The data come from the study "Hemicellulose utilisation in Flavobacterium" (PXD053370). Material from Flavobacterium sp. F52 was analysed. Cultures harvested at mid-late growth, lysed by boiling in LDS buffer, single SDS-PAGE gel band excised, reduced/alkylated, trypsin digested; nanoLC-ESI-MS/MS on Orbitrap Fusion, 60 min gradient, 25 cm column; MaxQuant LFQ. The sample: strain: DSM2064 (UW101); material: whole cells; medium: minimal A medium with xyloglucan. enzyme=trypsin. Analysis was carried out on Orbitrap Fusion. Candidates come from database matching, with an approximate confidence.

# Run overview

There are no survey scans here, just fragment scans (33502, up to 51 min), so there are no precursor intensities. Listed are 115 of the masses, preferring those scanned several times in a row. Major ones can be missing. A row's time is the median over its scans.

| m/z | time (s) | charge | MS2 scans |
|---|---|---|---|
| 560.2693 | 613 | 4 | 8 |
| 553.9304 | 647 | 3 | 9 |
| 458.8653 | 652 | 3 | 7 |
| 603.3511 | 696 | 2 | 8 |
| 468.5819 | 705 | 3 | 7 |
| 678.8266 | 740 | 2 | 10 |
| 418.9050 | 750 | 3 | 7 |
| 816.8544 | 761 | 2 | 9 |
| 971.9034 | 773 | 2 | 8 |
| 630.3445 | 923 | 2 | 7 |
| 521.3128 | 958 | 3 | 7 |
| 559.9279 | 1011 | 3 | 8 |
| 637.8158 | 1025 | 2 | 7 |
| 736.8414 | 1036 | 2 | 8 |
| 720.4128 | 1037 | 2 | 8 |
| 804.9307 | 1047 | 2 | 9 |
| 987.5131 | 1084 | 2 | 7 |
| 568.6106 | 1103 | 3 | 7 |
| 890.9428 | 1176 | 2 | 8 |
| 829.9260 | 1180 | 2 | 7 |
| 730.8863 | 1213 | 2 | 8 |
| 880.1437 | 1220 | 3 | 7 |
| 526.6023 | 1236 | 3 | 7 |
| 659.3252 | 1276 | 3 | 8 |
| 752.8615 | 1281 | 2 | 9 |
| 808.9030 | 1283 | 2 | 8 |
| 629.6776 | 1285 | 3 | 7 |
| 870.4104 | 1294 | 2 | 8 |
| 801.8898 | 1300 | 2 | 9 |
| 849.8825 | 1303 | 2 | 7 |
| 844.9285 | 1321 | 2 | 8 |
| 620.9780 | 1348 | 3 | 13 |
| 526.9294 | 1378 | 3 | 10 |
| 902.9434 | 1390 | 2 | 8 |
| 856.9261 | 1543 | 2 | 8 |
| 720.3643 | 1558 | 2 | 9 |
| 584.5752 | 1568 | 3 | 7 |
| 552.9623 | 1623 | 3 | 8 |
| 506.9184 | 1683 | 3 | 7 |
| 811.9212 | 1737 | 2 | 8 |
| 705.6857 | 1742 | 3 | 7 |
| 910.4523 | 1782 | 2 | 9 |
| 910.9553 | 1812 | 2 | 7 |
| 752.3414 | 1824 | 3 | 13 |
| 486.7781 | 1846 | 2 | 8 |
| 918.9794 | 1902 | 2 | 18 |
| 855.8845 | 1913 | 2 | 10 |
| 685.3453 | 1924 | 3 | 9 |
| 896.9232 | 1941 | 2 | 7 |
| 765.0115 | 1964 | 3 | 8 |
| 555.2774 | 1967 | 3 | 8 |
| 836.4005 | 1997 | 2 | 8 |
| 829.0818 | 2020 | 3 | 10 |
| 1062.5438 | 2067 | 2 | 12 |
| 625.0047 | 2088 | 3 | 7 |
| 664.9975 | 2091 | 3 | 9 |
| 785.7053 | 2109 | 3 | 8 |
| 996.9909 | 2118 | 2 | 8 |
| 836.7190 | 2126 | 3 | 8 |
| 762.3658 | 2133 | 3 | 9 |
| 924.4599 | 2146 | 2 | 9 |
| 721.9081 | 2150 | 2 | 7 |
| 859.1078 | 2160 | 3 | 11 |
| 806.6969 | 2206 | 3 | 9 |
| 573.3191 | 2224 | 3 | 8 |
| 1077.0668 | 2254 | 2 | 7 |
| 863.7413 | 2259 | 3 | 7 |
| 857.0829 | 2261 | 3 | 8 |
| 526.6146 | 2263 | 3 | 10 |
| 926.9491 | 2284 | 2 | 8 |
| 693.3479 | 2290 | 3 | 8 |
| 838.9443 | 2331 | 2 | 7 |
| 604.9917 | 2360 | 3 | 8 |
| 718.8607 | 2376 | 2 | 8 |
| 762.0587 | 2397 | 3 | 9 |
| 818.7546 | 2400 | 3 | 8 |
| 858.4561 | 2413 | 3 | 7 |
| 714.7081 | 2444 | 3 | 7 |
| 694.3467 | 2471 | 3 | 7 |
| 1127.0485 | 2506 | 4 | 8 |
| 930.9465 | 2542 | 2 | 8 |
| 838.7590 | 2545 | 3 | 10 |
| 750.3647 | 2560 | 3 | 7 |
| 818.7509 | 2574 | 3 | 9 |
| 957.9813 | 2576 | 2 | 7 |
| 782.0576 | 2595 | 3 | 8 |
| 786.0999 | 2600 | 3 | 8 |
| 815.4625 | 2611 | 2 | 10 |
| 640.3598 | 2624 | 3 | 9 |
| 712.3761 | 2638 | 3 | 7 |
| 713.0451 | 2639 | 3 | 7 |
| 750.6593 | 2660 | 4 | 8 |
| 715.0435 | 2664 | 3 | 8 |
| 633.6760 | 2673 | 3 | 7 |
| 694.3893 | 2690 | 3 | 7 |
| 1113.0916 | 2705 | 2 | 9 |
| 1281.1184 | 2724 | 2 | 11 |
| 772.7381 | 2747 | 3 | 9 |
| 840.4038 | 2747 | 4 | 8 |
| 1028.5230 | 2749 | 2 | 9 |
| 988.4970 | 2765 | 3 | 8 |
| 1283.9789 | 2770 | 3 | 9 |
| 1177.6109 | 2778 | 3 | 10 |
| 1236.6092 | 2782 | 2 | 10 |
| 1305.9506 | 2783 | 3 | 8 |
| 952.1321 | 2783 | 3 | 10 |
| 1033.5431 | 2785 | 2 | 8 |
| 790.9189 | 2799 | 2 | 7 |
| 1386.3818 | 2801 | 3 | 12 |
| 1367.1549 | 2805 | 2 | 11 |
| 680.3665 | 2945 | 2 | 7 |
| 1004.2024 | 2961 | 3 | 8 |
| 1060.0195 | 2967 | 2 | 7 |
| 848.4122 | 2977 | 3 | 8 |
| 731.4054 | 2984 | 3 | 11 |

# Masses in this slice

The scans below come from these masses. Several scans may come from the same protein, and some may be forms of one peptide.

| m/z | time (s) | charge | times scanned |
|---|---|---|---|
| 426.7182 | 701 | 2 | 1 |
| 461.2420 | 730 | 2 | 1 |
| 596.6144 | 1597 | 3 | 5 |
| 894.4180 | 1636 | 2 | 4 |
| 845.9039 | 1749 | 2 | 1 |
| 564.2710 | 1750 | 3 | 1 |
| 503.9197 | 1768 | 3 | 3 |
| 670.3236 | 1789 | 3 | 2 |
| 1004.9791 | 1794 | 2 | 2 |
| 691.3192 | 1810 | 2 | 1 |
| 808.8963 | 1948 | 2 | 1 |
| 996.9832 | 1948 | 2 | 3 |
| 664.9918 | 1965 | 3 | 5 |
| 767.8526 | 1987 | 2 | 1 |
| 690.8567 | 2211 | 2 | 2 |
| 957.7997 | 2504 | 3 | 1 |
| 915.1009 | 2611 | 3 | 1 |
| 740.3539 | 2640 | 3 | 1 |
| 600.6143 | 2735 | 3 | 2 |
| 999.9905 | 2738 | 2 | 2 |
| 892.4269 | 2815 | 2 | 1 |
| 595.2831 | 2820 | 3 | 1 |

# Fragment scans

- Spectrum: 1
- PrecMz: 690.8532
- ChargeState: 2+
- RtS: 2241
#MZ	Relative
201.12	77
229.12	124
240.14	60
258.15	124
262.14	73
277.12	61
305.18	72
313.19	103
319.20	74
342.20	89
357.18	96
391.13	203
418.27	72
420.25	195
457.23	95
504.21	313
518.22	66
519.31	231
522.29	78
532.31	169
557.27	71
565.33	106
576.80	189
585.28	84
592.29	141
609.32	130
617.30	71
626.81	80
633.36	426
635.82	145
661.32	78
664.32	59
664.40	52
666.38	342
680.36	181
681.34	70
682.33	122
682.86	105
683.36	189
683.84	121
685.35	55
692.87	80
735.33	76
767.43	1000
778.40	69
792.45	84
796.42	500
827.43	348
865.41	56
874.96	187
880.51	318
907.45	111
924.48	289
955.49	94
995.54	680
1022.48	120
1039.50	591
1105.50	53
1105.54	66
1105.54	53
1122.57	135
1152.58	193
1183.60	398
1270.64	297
Peptide: DILDQYTNLTGK [0.99]
Source protein: Alpha-xylosidase (yicI_1, A0AAC9D1D9, Flavobacterium anhuiense)
Peak annotations: a(2)+ at 201.12; b(2)+ at 229.12; y(3)+ at 305.18; b(3)+ at 342.20; LDQ internal at 357.18; y(4)+ at 418.27; b(4)+ at 457.23; y(5)+ at 532.31; y(10)++ at 576.80; b(5)+ at 585.28; y(6)+ at 633.36; precursor-NH3++ at 682.33; y(7)-H2O+ at 778.40; y(7)+ at 796.42; y(8)-NH3+ at 907.45; y(8)+ at 924.48; y(9)-NH3+ at 1022.48; y(9)+ at 1039.50; y(10)+ at 1152.58

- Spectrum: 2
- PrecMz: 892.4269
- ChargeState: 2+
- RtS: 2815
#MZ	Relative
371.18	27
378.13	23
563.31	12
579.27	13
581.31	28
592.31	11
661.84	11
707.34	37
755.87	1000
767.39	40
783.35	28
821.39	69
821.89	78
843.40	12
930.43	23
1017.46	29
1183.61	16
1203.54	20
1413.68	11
Peptide: AAMPPLWSFGFWMSR [0.99]
Source protein: Alpha-xylosidase (yicI_1, A0AAC9D1D9, Flavobacterium anhuiense)
Peak annotations: b(4)+ at 371.18; y(4)+ at 579.27; b(6)+ at 581.31; y(11)++ at 707.34; y(12)++ at 755.87; b(7)+ at 767.39; y(6)+ at 783.35; y(13)++ at 821.39; y(13)++ isotope at 821.89; y(7)+ at 930.43; y(8)+ at 1017.46; y(9)+ at 1203.54; y(11)+ at 1413.68

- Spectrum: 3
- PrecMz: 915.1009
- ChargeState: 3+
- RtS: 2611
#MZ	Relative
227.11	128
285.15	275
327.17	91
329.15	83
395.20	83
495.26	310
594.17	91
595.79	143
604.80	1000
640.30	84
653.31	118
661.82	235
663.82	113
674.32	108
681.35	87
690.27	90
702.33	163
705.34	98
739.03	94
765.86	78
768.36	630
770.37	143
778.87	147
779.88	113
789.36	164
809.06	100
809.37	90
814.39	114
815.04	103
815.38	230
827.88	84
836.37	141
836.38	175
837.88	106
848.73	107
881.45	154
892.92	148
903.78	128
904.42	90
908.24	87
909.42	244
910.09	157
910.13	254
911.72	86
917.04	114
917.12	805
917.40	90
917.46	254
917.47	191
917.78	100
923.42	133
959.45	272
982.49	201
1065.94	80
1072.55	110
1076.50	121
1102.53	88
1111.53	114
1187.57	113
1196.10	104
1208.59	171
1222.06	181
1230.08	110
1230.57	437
Peptide: GNLPYEDAVLDFSNPETISWYQGK [0.99]
Source protein: Alpha-xylosidase (yicI_1, A0AAC9D1D9, Flavobacterium anhuiense)
Peak annotations: b(3)+ at 285.15; y(4)+ at 495.26; y(10)-H2O++ at 595.79; y(10)++ at 604.80; y(11)-NH3++ at 653.31; y(11)++ at 661.82; b(6)+ at 674.32; y(12)++ at 705.34; y(6)+ at 768.36; y(13)-NH3++ at 770.37; y(13)++ at 778.87; y(14)-NH3++ at 827.88; y(14)++ at 836.38; y(7)+ at 881.45; y(15)++ at 892.92; precursor-NH3+++ at 909.42; b(9)+ at 959.45; y(8)+ at 982.49; b(10)+ at 1072.55; y(9)+ at 1111.53; b(11)+ at 1187.57; y(10)+ at 1208.59; y(21)++ at 1230.08

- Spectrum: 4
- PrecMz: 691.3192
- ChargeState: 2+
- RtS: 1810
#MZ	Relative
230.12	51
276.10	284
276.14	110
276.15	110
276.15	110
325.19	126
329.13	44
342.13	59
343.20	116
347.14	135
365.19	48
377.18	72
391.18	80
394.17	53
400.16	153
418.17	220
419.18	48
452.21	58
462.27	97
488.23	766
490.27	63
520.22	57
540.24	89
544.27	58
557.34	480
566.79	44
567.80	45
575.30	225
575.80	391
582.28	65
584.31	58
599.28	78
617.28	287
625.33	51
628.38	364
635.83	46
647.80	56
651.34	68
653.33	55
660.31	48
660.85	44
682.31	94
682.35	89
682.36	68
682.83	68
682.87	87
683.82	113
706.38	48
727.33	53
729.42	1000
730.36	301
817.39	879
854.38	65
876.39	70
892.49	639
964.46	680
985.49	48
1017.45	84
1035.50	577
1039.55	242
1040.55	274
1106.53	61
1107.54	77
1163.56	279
Peptide: SMGAAFSLEPDEK [0.99]
Source protein: Alpha-xylosidase (yicI_1, A0AAC9D1D9, Flavobacterium anhuiense)
Peak annotations: b(3)+ at 276.10; y(2)+ at 276.15; b(4)-H2O+ at 329.13; EPD internal at 342.13; b(4)+ at 347.14; AAFS internal at 377.18; y(3)+ at 391.18; b(5)-H2O+ at 400.16; b(5)+ at 418.17; y(4)+ at 488.23; y(11)++ at 582.28; y(5)+ at 617.28; y(12)++ at 647.80; precursor-H2O++ at 682.31; y(6)+ at 730.36; y(7)+ at 817.39; b(9)-H2O+ at 876.39; y(8)+ at 964.46; y(9)+ at 1035.50; y(10)+ at 1106.53; y(10)+ isotope at 1107.54; y(11)+ at 1163.56
Probable co-eluting peptide: ITQFYTAPTAIR, charge 2, m/z 691.38; its peaks: b(3)+ at 343.20; b(4)+ at 490.27; y(5)+ at 557.34; y(6)+ at 628.38; b(5)+ at 653.33; y(7)+ at 729.42; y(8)+ at 892.49; y(9)+ at 1039.55

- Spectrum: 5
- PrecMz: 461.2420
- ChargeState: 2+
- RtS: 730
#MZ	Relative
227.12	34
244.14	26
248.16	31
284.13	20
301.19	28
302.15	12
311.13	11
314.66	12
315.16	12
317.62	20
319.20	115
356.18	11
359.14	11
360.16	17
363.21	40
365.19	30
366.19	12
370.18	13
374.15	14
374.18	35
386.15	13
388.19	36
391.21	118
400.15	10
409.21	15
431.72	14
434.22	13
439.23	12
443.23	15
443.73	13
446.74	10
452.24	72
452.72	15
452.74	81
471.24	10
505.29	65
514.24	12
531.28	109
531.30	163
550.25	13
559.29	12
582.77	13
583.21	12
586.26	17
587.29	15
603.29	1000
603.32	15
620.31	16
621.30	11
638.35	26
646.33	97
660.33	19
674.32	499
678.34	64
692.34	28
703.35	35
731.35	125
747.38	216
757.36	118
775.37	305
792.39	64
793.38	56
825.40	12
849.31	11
Peptide: SRFPDATK [0.99]
Source protein: Alpha-xylosidase (yicI_1, A0AAC9D1D9, Flavobacterium anhuiense)
Peak annotations: b(2)-NH3+ at 227.12; b(2)+ at 244.14; y(2)+ at 248.16; PDA internal at 284.13; y(3)-H2O+ at 301.19; b(5)++ at 302.15; y(3)+ at 319.20; FPD internal at 360.16; a(3)+ at 363.21; b(3)-NH3+ at 374.18; b(7)++ at 388.19; b(3)+ at 391.21; y(7)-NH3++ at 409.21; y(4)+ at 434.22; precursor-H2O++ at 452.24; precursor-H2O++ isotope at 452.74; b(4)-NH3+ at 471.24; y(5)-NH3+ at 514.24; y(5)+ at 531.28; b(5)-NH3+ at 586.26; b(5)+ at 603.29; a(6)+ at 646.33; y(6)-H2O+ at 660.33; b(6)+ at 674.32; y(6)+ at 678.34; a(7)+ at 747.38; b(7)-H2O+ at 757.36; b(7)+ at 775.37

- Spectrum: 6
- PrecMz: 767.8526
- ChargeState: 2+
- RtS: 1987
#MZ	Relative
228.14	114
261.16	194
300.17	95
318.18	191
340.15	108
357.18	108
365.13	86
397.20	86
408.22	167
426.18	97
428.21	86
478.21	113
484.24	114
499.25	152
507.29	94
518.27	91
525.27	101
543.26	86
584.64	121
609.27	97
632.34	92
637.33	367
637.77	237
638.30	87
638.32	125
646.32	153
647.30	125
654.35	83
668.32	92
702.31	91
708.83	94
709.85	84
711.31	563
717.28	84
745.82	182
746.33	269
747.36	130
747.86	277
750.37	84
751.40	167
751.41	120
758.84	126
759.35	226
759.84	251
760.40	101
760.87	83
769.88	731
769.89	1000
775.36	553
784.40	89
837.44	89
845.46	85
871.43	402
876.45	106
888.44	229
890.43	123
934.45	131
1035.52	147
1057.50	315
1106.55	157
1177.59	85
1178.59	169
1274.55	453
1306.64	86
Peptide: IFGC[Carbamidomethyl]GESFTQFNK [0.99]
Source protein: Alpha-xylosidase (yicI_1, A0AAC9D1D9, Flavobacterium anhuiense)
Peak annotations: b(2)+ at 261.16; b(3)+ at 318.18; y(3)+ at 408.22; b(4)+ at 478.21; y(4)-H2O+ at 518.27; y(10)++ at 609.27; y(5)+ at 637.33; y(11)++ at 637.77; y(12)-H2O++ at 702.31; y(12)++ at 711.31; y(6)+ at 784.40; y(7)+ at 871.43; y(9)+ at 1057.50; b(11)+ at 1274.55

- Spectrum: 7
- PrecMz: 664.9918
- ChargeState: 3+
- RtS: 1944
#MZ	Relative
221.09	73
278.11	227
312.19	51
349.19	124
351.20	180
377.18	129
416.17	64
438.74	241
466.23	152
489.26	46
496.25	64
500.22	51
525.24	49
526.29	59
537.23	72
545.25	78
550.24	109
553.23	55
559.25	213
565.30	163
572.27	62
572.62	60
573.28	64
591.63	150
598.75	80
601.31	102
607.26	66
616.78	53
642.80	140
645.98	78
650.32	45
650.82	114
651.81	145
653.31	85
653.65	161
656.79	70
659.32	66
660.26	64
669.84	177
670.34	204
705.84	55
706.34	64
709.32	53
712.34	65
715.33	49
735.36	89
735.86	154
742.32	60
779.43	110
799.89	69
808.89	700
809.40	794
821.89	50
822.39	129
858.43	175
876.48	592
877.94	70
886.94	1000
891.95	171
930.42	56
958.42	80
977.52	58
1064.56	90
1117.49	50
Peptide: GYGVFMHHSTPITVDFGK [0.99]
Source protein: Alpha-xylosidase (yicI_1, A0AAC9D1D9, Flavobacterium anhuiense)
Peak annotations: b(2)+ at 221.09; b(3)+ at 278.11; TPI internal at 312.19; a(4)+ at 349.19; y(3)+ at 351.20; b(4)+ at 377.18; FMH internal at 416.17; y(8)++ at 438.74; y(4)+ at 466.23; y(9)++ at 489.26; PITVD internal at 526.29; b(10)-H2O++ at 550.24; FMHH internal at 553.23; b(10)++ at 559.25; y(5)+ at 565.30; y(15)+++ at 572.62; y(16)+++ at 591.63; y(11)++ at 601.31; y(17)+++ at 645.98; precursor-NH3+++ at 659.32; y(12)++ at 669.84; y(12)++ isotope at 670.34; b(13)-H2O++ at 705.84; b(13)-H2O++ isotope at 706.34; y(13)++ at 735.36; y(13)++ isotope at 735.86; y(7)+ at 779.43; y(14)-H2O++ at 799.89; y(14)++ at 808.89; y(14)++ isotope at 809.40; b(15)++ at 821.89; y(15)++ at 858.43; y(8)+ at 876.48; y(16)-H2O++ at 877.94; y(16)++ at 886.94; y(9)+ at 977.52; y(10)+ at 1064.56; b(10)+ at 1117.49

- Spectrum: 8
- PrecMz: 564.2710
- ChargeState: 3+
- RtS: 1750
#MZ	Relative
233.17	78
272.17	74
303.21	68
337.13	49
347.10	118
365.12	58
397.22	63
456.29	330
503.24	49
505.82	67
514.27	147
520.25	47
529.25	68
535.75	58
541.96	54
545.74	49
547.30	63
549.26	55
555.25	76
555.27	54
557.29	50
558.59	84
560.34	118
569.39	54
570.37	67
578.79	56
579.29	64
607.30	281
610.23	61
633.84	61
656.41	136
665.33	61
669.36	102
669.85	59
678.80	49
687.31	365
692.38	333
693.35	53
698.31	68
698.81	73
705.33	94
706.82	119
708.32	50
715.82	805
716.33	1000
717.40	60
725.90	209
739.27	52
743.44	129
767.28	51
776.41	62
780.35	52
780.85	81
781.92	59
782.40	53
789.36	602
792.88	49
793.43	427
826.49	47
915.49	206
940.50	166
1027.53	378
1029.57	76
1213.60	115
Compared with scan 6, the neutral mass is about 156.10 Da heavier. Shifted by that mass, divided by the ion's charge: that scan's y(5)+ to 793.43 (y(6)+ here), y(6)+ to 940.50 (y(7)+ here), y(7)+ to 1027.53 (y(8)+ here), y(9)+ to 1213.60 (y(10)+ here), y(10)++ to 687.31 (y(11)++ here).
Peptide: IFGC[Carbamidomethyl]GESFTQFNKR [0.99]
Source protein: Alpha-xylosidase (yicI_1, A0AAC9D1D9, Flavobacterium anhuiense)
Peak annotations: a(2)+ at 233.17; y(2)+ at 303.21; C[Carbamidomethyl]GE internal at 347.10; FGC[Carbamidomethyl] internal at 365.12; y(6)++ at 397.22; y(8)++ at 514.27; y(4)-NH3+ at 547.30; precursor-NH3+++ at 558.59; y(9)++ at 578.79; y(9)++ isotope at 579.29; y(10)++ at 607.30; y(11)-NH3++ at 678.80; y(11)++ at 687.31; y(5)+ at 692.38; y(12)-H2O++ at 706.82; y(12)++ at 715.82; y(12)++ isotope at 716.33; y(6)-NH3+ at 776.41; y(13)-H2O++ at 780.35; y(13)-NH3++ at 780.85; y(13)++ at 789.36; y(6)+ at 793.43; y(7)+ at 940.50; y(8)+ at 1027.53; y(10)+ at 1213.60

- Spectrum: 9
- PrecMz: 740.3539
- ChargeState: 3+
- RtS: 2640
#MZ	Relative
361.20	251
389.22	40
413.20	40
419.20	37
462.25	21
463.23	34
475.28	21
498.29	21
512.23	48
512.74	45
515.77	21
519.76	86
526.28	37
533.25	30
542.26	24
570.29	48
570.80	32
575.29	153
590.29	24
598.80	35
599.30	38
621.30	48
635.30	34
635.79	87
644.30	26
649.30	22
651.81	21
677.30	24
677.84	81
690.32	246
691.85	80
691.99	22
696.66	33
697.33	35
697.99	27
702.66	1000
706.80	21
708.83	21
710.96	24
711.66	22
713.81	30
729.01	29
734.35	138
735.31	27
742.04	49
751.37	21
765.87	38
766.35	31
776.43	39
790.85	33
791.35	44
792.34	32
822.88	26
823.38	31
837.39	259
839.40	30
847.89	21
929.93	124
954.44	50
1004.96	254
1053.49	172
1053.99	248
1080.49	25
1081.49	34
Peptide: IPTDVIHFDTGWFDVDWR [0.99]
Source protein: Alpha-xylosidase (yicI_1, A0AAC9D1D9, Flavobacterium anhuiense)
Peak annotations: y(2)+ at 361.20; PTDV internal at 413.20; y(6)++ at 419.20; b(8)++ at 462.25; y(7)++ at 512.23; b(9)++ at 519.76; b(5)+ at 526.28; b(10)++ at 570.29; y(4)+ at 575.29; b(11)++ at 598.80; b(11)++ isotope at 599.30; y(5)+ at 690.32; b(12)++ at 691.85; y(17)+++ at 702.66; y(11)-NH3++ at 713.81; precursor-H2O+++ at 734.35; b(7)+ at 776.43; y(12)++ at 790.85; y(12)++ isotope at 791.35; b(14)++ at 822.88; b(14)++ isotope at 823.38; y(6)+ at 837.39; b(16)++ at 929.93; y(15)++ at 954.44; y(16)++ at 1004.96; y(17)++ at 1053.49; y(17)++ isotope at 1053.99; y(8)+ at 1080.49; y(8)+ isotope at 1081.49

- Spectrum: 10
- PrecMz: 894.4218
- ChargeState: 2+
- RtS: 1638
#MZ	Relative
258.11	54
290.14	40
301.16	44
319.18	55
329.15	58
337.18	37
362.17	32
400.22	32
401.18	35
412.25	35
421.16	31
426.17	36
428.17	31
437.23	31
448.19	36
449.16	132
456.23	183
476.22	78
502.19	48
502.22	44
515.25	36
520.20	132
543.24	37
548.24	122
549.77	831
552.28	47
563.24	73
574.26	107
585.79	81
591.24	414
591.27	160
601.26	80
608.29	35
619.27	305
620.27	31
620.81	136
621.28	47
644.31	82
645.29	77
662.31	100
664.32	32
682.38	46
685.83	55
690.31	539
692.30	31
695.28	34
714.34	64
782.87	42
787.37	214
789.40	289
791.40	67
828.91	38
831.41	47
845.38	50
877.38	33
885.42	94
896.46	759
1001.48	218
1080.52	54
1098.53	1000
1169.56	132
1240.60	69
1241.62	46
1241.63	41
Peptide: VDFGEAAPPDGIYHSGR [0.99]
Source protein: Alpha-xylosidase (yicI_1, A0AAC9D1D9, Flavobacterium anhuiense)
Peak annotations: GEA internal at 258.11; y(3)-H2O+ at 301.16; y(3)+ at 319.18; GEAA internal at 329.15; b(3)+ at 362.17; b(4)-H2O+ at 401.18; DFGE internal at 449.16; y(4)+ at 456.23; b(5)+ at 548.24; y(10)++ at 549.77; b(6)-H2O+ at 601.26; b(6)+ at 619.27; y(12)++ at 620.81; a(7)+ at 662.31; b(7)+ at 690.31; b(8)+ at 787.37; y(7)+ at 789.40; precursor-H2O++ at 885.42; y(9)+ at 1001.48; y(10)-H2O+ at 1080.52; y(10)+ at 1098.53; b(12)+ at 1169.56; y(12)+ at 1240.60

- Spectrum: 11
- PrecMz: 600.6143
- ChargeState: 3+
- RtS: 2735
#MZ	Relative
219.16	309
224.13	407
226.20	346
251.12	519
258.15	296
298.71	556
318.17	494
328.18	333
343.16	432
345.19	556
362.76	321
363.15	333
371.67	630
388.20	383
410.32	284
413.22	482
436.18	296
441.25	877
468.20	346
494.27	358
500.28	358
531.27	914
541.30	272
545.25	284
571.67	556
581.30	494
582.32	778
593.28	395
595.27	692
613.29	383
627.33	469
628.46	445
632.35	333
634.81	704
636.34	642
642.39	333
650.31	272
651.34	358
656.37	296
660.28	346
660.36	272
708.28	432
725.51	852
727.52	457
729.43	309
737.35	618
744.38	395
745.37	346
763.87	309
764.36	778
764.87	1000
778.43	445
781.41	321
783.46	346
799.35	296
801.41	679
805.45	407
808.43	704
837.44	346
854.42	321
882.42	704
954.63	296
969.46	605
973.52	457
Compared with scan 2, this peptide measures about 15.98 Da heavier. Recurring here: scan 2's b(6)+. Moved by the same mass, divided by the ion's charge: that scan's y(6)+ to 799.35, y(12)++ to 763.87.
Peptide: AAMPPLWSFGFWM[Oxidation]SR [0.90]
Source protein: Alpha-xylosidase (yicI_1, A0AAC9D1D9, Flavobacterium anhuiense)
Peak annotations: y(5)-NH3++ at 363.15; y(5)++ at 371.67; y(4)-CH4SO+ at 531.27; b(6)+ at 581.30; y(4)+ at 595.27; y(12)++ at 763.87; y(6)+ at 799.35; b(8)+ at 854.42; y(7)-CH4SO+ at 882.42; y(8)-CH4SO+ at 969.46

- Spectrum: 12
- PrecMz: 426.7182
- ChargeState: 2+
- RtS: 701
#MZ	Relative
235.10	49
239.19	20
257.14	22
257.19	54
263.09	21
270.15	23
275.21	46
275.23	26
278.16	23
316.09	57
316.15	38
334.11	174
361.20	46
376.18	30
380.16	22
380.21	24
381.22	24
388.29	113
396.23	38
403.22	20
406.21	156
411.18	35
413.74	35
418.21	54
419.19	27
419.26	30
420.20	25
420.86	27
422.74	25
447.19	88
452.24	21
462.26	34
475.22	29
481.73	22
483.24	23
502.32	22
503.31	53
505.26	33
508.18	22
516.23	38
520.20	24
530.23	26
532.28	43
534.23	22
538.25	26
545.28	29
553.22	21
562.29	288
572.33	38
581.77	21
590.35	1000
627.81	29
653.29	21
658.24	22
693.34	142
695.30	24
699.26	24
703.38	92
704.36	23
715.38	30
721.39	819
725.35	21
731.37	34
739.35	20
Peptide: MMSDLKK [0.99]
Source protein: Alpha-xylosidase (yicI_1, A0AAC9D1D9, Flavobacterium anhuiense)
Peak annotations: a(2)+ at 235.10; y(2)-H2O+ at 257.19; y(2)+ at 275.21; SDL internal at 316.15; MSD internal at 334.11; y(6)++ at 361.20; y(3)+ at 388.29; precursor-NH3++ at 418.21; MSDL internal at 447.19; y(4)+ at 503.31; y(5)-H2O+ at 572.33; y(5)+ at 590.35; y(6)-H2O+ at 703.38; y(6)-NH3+ at 704.36; y(6)+ at 721.39

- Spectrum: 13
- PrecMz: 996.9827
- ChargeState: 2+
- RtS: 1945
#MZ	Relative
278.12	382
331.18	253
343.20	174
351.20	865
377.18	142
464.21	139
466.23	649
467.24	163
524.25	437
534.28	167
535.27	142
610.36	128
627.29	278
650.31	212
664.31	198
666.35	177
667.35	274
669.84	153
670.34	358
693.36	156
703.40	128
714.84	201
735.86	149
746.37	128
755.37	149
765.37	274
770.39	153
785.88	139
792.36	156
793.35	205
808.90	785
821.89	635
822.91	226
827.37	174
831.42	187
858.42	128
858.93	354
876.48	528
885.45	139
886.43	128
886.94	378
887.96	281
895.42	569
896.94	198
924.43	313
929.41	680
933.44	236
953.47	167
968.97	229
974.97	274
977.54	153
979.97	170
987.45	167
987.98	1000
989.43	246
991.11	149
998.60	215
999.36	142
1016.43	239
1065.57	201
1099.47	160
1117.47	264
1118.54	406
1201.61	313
The same neutral mass as scan 7, in a different charge state and at about the same time. Shared peaks include that scan's y(3)+, y(4)+, y(8)+, y(9)+, y(12)++, y(14)++, y(15)++ and y(16)++.
Peptide: GYGVFMHHSTPITVDFGK [0.99]
Source protein: Alpha-xylosidase (yicI_1, A0AAC9D1D9, Flavobacterium anhuiense)
Peak annotations: b(3)+ at 278.12; y(3)+ at 351.20; b(4)+ at 377.18; y(4)+ at 466.23; b(5)+ at 524.25; b(12)++ at 664.31; y(6)+ at 666.35; y(12)++ at 669.84; b(13)++ at 714.84; b(14)-H2O++ at 755.37; b(7)+ at 792.36; y(14)++ at 808.90; b(15)++ at 821.89; y(15)++ at 858.42; y(8)+ at 876.48; b(16)-H2O++ at 886.43; y(16)++ at 886.94; b(16)++ at 895.42; b(8)+ at 929.41; y(9)+ at 977.54; precursor-H2O++ at 987.98; b(9)+ at 1016.43; b(10)-H2O+ at 1099.47; b(10)+ at 1117.47; y(11)+ at 1201.61

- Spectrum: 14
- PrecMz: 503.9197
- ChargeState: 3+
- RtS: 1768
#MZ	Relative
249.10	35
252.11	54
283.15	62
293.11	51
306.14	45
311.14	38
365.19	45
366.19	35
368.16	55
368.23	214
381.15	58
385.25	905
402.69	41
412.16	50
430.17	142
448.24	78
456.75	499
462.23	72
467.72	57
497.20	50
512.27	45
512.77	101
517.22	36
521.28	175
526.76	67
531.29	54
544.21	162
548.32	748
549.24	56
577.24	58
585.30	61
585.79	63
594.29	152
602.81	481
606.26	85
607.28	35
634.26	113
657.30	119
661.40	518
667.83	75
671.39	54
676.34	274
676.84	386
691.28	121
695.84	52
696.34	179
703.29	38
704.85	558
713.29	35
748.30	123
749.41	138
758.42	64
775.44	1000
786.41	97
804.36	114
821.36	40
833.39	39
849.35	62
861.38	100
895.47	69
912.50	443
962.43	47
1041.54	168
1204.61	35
Peptide: TGFYEHNLYPLR [0.99]
Source protein: Alpha-xylosidase (yicI_1, A0AAC9D1D9, Flavobacterium anhuiense)
Peak annotations: HN internal at 252.11; YE internal at 293.11; b(3)+ at 306.14; FY internal at 311.14; HNL internal at 365.19; b(6)++ at 368.16; y(3)-NH3+ at 368.23; EHN internal at 381.15; y(3)+ at 385.25; YEH-H2O internal at 412.16; YEH internal at 430.17; y(7)-NH3++ at 448.24; y(7)++ at 456.75; GFYE internal at 497.20; y(8)-H2O++ at 512.27; y(8)++ at 521.28; y(4)-NH3+ at 531.29; YEHN internal at 544.21; y(4)+ at 548.32; FYEH internal at 577.24; y(9)-NH3++ at 594.29; y(9)++ at 602.81; y(5)+ at 661.40; y(10)-NH3++ at 667.83; y(10)++ at 676.34; y(10)++ isotope at 676.84; y(11)-H2O++ at 695.84; y(11)-NH3++ at 696.34; y(11)++ at 704.85; y(6)-NH3+ at 758.42; y(6)+ at 775.44; a(7)+ at 821.36; b(7)+ at 849.35; y(7)-NH3+ at 895.47; y(7)+ at 912.50; b(8)+ at 962.43; y(8)+ at 1041.54; y(9)+ at 1204.61

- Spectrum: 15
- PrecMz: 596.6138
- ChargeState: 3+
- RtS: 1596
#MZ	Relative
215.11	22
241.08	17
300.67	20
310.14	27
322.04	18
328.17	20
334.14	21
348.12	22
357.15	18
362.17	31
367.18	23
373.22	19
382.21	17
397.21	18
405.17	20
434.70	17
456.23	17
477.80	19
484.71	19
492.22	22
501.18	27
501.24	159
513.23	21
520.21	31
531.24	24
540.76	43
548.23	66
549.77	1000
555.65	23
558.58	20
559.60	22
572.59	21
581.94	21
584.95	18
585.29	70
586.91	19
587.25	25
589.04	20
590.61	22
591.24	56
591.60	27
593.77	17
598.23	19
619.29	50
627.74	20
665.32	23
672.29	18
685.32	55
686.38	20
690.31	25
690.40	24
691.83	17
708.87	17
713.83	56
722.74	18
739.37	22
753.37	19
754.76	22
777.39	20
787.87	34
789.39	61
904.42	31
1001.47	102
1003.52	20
Same neutral mass as scan 10, at another charge. Shared peaks include that scan's b(3)+, b(5)+, b(7)+, y(4)+, y(7)+, y(9)+ and y(10)++.
Peptide: VDFGEAAPPDGIYHSGR [0.99]
Source protein: Alpha-xylosidase (yicI_1, A0AAC9D1D9, Flavobacterium anhuiense)
Peak annotations: PPD internal at 310.14; FGE internal at 334.14; b(3)+ at 362.17; FGEA internal at 405.17; y(4)+ at 456.23; y(9)++ at 501.24; y(10)-H2O++ at 540.76; b(5)+ at 548.23; y(10)++ at 549.77; y(11)++ at 585.29; precursor-H2O+++ at 590.61; y(5)+ at 619.29; b(7)-H2O+ at 672.29; y(13)++ at 685.32; b(7)+ at 690.31; y(14)++ at 713.83; y(7)+ at 789.39; y(8)+ at 904.42; y(9)+ at 1001.47

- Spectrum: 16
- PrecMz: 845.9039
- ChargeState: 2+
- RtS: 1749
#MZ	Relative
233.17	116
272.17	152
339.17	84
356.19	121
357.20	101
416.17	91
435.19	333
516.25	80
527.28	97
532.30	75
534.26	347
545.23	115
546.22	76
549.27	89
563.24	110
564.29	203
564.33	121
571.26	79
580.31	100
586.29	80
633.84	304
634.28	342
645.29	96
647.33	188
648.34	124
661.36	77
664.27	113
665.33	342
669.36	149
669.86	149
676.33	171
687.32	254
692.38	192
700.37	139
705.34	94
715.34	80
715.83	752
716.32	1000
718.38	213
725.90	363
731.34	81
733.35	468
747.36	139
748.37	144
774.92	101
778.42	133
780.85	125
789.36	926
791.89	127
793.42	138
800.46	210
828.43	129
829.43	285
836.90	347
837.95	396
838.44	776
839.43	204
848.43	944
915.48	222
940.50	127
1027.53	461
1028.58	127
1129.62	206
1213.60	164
Same neutral mass as scan 8, at another charge and at about the same time. The peaks in common include scan 8's y(5)+, y(6)+, y(7)+, y(8)+, y(10)+, y(11)++, y(12)++ and y(13)++.
Peptide: IFGC[Carbamidomethyl]GESFTQFNKR [0.99]
Source protein: Alpha-xylosidase (yicI_1, A0AAC9D1D9, Flavobacterium anhuiense)
Peak annotations: a(2)+ at 233.17; y(4)+ at 564.33; b(6)+ at 664.27; y(11)++ at 687.32; y(5)+ at 692.38; y(12)++ at 715.83; y(12)++ isotope at 716.32; y(13)-NH3++ at 780.85; y(13)++ at 789.36; y(6)+ at 793.42; precursor-H2O++ at 836.90; y(7)+ at 940.50; y(8)+ at 1027.53; y(10)+ at 1213.60

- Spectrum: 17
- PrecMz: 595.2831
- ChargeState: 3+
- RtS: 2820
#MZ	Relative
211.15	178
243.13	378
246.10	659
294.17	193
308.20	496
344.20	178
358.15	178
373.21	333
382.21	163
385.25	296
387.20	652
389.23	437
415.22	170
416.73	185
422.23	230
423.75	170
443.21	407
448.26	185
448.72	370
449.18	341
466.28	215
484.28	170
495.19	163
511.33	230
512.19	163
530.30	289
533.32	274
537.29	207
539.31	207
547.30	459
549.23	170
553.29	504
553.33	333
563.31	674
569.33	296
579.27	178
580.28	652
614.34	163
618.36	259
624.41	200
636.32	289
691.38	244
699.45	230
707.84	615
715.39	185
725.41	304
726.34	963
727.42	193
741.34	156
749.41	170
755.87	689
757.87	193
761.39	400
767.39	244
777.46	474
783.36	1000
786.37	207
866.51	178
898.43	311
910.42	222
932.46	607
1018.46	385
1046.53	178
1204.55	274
Same neutral mass as scan 2, in a different charge state and at about the same time. The peaks in common include scan 2's b(7)+, y(4)+, y(6)+ and y(12)++.
Peptide: AAMPPLWSFGFWMSR [0.90]
Source protein: Alpha-xylosidase (yicI_1, A0AAC9D1D9, Flavobacterium anhuiense)
Peak annotations: y(4)+ at 579.27; y(5)+ at 726.34; y(12)++ at 755.87; b(7)+ at 767.39; y(6)+ at 783.36

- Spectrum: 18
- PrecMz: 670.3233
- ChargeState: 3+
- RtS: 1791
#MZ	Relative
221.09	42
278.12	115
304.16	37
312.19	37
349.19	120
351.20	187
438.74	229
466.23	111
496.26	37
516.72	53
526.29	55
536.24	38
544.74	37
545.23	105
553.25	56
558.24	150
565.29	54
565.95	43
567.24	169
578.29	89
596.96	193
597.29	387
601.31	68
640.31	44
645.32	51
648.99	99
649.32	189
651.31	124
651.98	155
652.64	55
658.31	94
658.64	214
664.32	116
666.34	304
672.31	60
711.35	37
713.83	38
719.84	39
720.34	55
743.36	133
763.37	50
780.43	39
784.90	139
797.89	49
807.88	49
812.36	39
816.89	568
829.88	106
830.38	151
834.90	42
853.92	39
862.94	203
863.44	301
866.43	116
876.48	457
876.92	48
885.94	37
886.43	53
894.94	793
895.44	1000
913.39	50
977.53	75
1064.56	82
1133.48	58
Compared with scan 7, the neutral mass is about 15.99 Da heavier. Shared peaks include scan 7's b(3)+, y(3)+, y(4)+, y(5)+, y(8)+, y(8)++, y(9)+ and y(10)+. Shifted by that mass, divided by the ion's charge: scan 7's b(10)+ to 1133.48, b(10)++ to 567.24, b(15)++ to 829.88, y(13)++ to 743.36, y(14)++ to 816.89.
Peptide: GYGVFM[Oxidation]HHSTPITVDFGK [0.99]
Source protein: Alpha-xylosidase (yicI_1, A0AAC9D1D9, Flavobacterium anhuiense)
Peak annotations: b(2)+ at 221.09; b(3)+ at 278.12; GVF internal at 304.16; TPI internal at 312.19; y(3)+ at 351.20; y(8)++ at 438.74; y(4)+ at 466.23; b(9)++ at 516.72; PITVD internal at 526.29; b(10)-H2O++ at 558.24; y(5)+ at 565.29; b(10)++ at 567.24; y(16)+++ at 596.96; y(16)+++ isotope at 597.29; precursor-CH4SO+++ at 648.99; y(6)-NH3+ at 649.32; y(17)+++ at 651.31; precursor-H2O+++ at 664.32; y(6)+ at 666.34; b(12)++ at 672.31; b(13)-H2O++ at 713.83; y(13)++ at 743.36; b(14)-H2O++ at 763.37; y(14)-CH4SO++ at 784.90; y(14)-H2O++ at 807.88; y(14)++ at 816.89; b(15)++ at 829.88; b(15)++ isotope at 830.38; y(16)-CH4SO++ at 862.94; y(16)-CH4SO++ isotope at 863.44; y(15)++ at 866.43; y(8)+ at 876.48; y(16)-H2O++ at 885.94; y(16)-H2O++ isotope at 886.43; y(16)++ at 894.94; y(16)++ isotope at 895.44; y(9)+ at 977.53; y(10)+ at 1064.56; b(10)+ at 1133.48

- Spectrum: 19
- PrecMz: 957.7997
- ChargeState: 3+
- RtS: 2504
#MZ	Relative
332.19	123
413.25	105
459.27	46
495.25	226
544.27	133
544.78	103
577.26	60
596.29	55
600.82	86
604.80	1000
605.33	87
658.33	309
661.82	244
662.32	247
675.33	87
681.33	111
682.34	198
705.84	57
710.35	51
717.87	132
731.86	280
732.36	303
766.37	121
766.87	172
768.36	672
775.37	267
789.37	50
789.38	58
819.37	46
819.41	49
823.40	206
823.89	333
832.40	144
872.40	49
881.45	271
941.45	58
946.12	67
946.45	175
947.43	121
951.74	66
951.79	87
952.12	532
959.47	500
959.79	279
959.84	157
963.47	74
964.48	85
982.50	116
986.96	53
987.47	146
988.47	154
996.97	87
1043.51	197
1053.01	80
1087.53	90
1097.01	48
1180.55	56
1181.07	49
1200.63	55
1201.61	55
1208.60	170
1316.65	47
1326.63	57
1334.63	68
Against scan 3, this peptide measures about 128.10 Da heavier. Shared peaks include scan 3's y(4)+, y(6)+, y(7)+, y(8)+, y(10)+, y(10)++ and y(11)++. Shifted by that mass: that scan's b(3)+ to 413.25 (b(4)+ here), b(9)+ to 1087.53 (b(10)+ here), b(10)+ to 1200.63 (b(11)+ here).
Peptide: KGNLPYEDAVLDFSNPETISWYQGK [0.99]
Source protein: Alpha-xylosidase (yicI_1, A0AAC9D1D9, Flavobacterium anhuiense)
Peak annotations: y(3)+ at 332.19; b(4)+ at 413.25; y(4)+ at 495.25; b(10)++ at 544.27; y(10)-NH3++ at 596.29; b(11)++ at 600.82; y(10)++ at 604.80; b(12)++ at 658.33; y(11)++ at 661.82; y(11)++ isotope at 662.32; y(5)+ at 681.33; b(13)++ at 731.86; b(13)++ isotope at 732.36; b(14)-H2O++ at 766.37; b(14)-NH3++ at 766.87; y(6)+ at 768.36; b(14)++ at 775.37; b(15)-H2O++ at 823.40; b(15)-NH3++ at 823.89; b(15)++ at 832.40; y(7)+ at 881.45; precursor-H2O+++ at 951.79; precursor-NH3+++ at 952.12; y(8)-H2O+ at 964.48; y(8)+ at 982.50; b(18)-H2O++ at 986.96; b(18)-NH3++ at 987.47; b(9)+ at 988.47; b(19)-H2O++ at 1043.51; b(10)+ at 1087.53; b(21)-NH3++ at 1180.55; b(11)+ at 1200.63; y(10)+ at 1208.60; b(23)++ at 1334.63

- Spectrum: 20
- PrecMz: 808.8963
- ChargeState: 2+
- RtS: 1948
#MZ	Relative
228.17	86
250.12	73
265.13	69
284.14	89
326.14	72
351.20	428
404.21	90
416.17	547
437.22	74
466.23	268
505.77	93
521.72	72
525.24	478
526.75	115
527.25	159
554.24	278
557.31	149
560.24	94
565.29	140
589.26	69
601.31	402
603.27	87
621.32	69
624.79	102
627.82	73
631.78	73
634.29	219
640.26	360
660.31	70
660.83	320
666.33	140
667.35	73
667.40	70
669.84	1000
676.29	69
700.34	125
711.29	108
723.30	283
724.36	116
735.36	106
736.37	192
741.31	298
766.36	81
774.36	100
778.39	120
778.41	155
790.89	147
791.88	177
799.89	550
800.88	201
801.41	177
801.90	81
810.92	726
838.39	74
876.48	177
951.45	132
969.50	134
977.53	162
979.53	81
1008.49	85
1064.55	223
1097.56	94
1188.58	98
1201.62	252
Against scan 13, the neutral mass is about 376.17 Da lighter. The peaks in common include scan 13's y(3)+, y(4)+, y(8)+, y(9)+, y(11)+ and y(12)++. Shifted by that mass, divided by the ion's charge: that scan's b(7)+ to 416.17 (b(3)+ here), b(9)+ to 640.26 (b(5)+ here), b(10)+ to 741.31 (b(6)+ here), b(13)++ to 526.75 (b(9)++ here).
Peptide: FMHHSTPITVDFGK [0.99]
Source protein: Alpha-xylosidase (yicI_1, A0AAC9D1D9, Flavobacterium anhuiense)
Peak annotations: y(3)+ at 351.20; b(3)+ at 416.17; y(4)+ at 466.23; b(9)++ at 526.75; y(5)+ at 565.29; y(11)++ at 601.31; b(11)-H2O++ at 624.79; b(5)+ at 640.26; y(12)-H2O++ at 660.83; y(6)+ at 666.33; y(12)++ at 669.84; b(6)-H2O+ at 723.30; y(13)++ at 735.36; b(6)+ at 741.31; precursor-H2O++ at 799.89; y(8)+ at 876.48; b(8)+ at 951.45; y(9)+ at 977.53; y(10)+ at 1064.55; y(11)+ at 1201.62

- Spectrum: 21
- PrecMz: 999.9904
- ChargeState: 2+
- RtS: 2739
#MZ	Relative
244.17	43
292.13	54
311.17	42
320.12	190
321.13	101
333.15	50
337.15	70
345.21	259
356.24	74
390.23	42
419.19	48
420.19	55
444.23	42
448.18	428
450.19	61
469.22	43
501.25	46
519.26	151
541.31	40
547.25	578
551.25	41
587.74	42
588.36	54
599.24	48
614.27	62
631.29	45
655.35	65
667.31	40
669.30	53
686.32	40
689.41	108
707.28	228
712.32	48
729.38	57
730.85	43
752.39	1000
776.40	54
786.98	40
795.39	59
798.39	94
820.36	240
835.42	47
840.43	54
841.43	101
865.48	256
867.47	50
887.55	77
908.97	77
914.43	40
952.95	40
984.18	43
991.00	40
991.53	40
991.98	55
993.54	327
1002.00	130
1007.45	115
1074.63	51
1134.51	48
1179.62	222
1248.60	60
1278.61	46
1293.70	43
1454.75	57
Peptide: DGFQVC[Carbamidomethyl]LWQLPYFTPK [0.99]
Source protein: Alpha-xylosidase (yicI_1, A0AAC9D1D9, Flavobacterium anhuiense)
Peak annotations: y(2)+ at 244.17; a(3)+ at 292.13; b(3)+ at 320.12; GFQ internal at 333.15; y(3)+ at 345.21; a(4)+ at 420.19; b(4)+ at 448.18; QVC[Carbamidomethyl]L internal at 501.25; a(5)+ at 519.26; LWQL internal at 541.31; b(5)+ at 547.25; y(5)+ at 655.35; b(6)+ at 707.28; y(6)+ at 752.39; y(12)++ at 776.40; b(7)+ at 820.36; y(13)++ at 840.43; y(7)+ at 865.48; precursor-H2O++ at 991.00; y(8)+ at 993.54; b(9)+ at 1134.51; y(9)+ at 1179.62

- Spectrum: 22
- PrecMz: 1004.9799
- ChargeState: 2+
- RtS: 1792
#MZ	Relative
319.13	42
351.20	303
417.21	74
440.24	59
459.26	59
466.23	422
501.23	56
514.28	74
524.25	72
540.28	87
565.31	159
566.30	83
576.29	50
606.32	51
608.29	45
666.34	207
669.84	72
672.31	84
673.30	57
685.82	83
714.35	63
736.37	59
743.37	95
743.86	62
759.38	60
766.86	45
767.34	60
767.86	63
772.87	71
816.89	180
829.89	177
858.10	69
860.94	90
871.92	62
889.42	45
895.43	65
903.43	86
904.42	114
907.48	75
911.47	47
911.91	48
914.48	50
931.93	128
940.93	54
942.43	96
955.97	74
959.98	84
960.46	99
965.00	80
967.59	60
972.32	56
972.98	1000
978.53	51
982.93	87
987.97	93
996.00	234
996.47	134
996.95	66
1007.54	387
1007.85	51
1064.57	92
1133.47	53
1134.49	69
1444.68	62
The same neutral mass as scan 18, in a different charge state and at about the same time. Shared peaks include scan 18's b(15)++, y(3)+, y(4)+, y(5)+, y(6)+, y(10)+, y(13)++ and y(14)++.
Peptide: GYGVFM[Oxidation]HHSTPITVDFGK [0.99]
Source protein: Alpha-xylosidase (yicI_1, A0AAC9D1D9, Flavobacterium anhuiense)
Peak annotations: y(3)+ at 351.20; y(4)+ at 466.23; b(5)+ at 524.25; y(5)+ at 565.31; y(6)+ at 666.34; y(12)++ at 669.84; b(12)++ at 672.31; y(13)++ at 743.37; y(14)++ at 816.89; b(15)++ at 829.89; b(16)++ at 903.43; b(17)++ at 931.93; precursor-CH4SO++ at 972.98; precursor-H2O++ at 996.00; precursor-NH3++ at 996.47; y(10)+ at 1064.57; b(10)+ at 1133.47; b(13)+ at 1444.68

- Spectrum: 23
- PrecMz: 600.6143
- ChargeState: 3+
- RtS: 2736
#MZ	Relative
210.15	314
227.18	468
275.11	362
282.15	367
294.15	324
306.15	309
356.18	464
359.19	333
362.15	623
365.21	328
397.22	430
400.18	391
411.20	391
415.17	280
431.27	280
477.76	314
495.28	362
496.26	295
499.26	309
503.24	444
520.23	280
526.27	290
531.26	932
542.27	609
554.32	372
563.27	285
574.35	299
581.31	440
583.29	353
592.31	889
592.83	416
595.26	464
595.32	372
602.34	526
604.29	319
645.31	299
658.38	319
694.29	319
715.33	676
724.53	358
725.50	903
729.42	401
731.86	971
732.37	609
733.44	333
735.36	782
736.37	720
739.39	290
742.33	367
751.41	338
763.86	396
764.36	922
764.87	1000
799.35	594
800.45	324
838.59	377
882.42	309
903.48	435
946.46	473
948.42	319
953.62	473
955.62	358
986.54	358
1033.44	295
Same precursor as scan 11 and at about the same time. Shared peaks include that scan's b(6)+, y(4)+, y(6)+ and y(12)++.
Peptide: AAMPPLWSFGFWM[Oxidation]SR [0.90]
Source protein: Alpha-xylosidase (yicI_1, A0AAC9D1D9, Flavobacterium anhuiense)
Peak annotations: y(6)++ at 400.18; y(4)-CH4SO+ at 531.26; b(6)+ at 581.31; y(4)+ at 595.26; y(11)++ at 715.33; y(12)-CH4SO++ at 731.86; y(6)-CH4SO+ at 735.36; y(5)+ at 742.33; y(12)++ at 763.86; y(6)+ at 799.35; y(7)-CH4SO+ at 882.42; y(8)+ at 1033.44

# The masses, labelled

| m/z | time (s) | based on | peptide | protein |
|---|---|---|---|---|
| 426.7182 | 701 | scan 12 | MMSDLKK | Alpha-xylosidase (A0AAC9D1D9) |
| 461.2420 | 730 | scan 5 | SRFPDATK | Alpha-xylosidase (A0AAC9D1D9) |
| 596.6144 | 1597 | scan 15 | VDFGEAAPPDGIYHSGR | Alpha-xylosidase (A0AAC9D1D9) |
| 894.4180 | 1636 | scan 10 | VDFGEAAPPDGIYHSGR | Alpha-xylosidase (A0AAC9D1D9) |
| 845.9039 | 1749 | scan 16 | IFGC[Carbamidomethyl]GESFTQFNKR | Alpha-xylosidase (A0AAC9D1D9) |
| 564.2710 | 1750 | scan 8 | IFGC[Carbamidomethyl]GESFTQFNKR | Alpha-xylosidase (A0AAC9D1D9) |
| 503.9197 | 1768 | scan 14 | TGFYEHNLYPLR | Alpha-xylosidase (A0AAC9D1D9) |
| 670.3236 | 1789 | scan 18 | GYGVFM[Oxidation]HHSTPITVDFGK | Alpha-xylosidase (A0AAC9D1D9) |
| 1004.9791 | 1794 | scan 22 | GYGVFM[Oxidation]HHSTPITVDFGK | Alpha-xylosidase (A0AAC9D1D9) |
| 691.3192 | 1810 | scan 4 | SMGAAFSLEPDEK | Alpha-xylosidase (A0AAC9D1D9) |
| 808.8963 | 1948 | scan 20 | FMHHSTPITVDFGK | Alpha-xylosidase (A0AAC9D1D9) |
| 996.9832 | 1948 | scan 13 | GYGVFMHHSTPITVDFGK | Alpha-xylosidase (A0AAC9D1D9) |
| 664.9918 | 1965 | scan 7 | GYGVFMHHSTPITVDFGK | Alpha-xylosidase (A0AAC9D1D9) |
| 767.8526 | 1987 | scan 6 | IFGC[Carbamidomethyl]GESFTQFNK | Alpha-xylosidase (A0AAC9D1D9) |
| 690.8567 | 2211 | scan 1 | DILDQYTNLTGK | Alpha-xylosidase (A0AAC9D1D9) |
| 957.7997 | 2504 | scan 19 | KGNLPYEDAVLDFSNPETISWYQGK | Alpha-xylosidase (A0AAC9D1D9) |
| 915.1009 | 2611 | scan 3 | GNLPYEDAVLDFSNPETISWYQGK | Alpha-xylosidase (A0AAC9D1D9) |
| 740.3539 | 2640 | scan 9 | IPTDVIHFDTGWFDVDWR | Alpha-xylosidase (A0AAC9D1D9) |
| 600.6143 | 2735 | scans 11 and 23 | AAMPPLWSFGFWM[Oxidation]SR | Alpha-xylosidase (A0AAC9D1D9) |
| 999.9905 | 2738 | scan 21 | DGFQVC[Carbamidomethyl]LWQLPYFTPK | Alpha-xylosidase (A0AAC9D1D9) |
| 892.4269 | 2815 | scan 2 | AAMPPLWSFGFWMSR | Alpha-xylosidase (A0AAC9D1D9) |
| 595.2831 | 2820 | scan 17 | AAMPPLWSFGFWMSR | Alpha-xylosidase (A0AAC9D1D9) |

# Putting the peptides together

- Scans 1, 2, 3, 4, 5, 6, 7, 8, 9, 10, 11, 12, 13, 14, 15, 16, 17, 18, 19, 20, 21, 22 and 23: 15 peptides of Alpha-xylosidase (yicI_1, A0AAC9D1D9, Flavobacterium anhuiense). These scans cover residues 218-244, 275-292, 318-344, 365-382, 390-420, 438-462 and 476-504 of its 799 residues.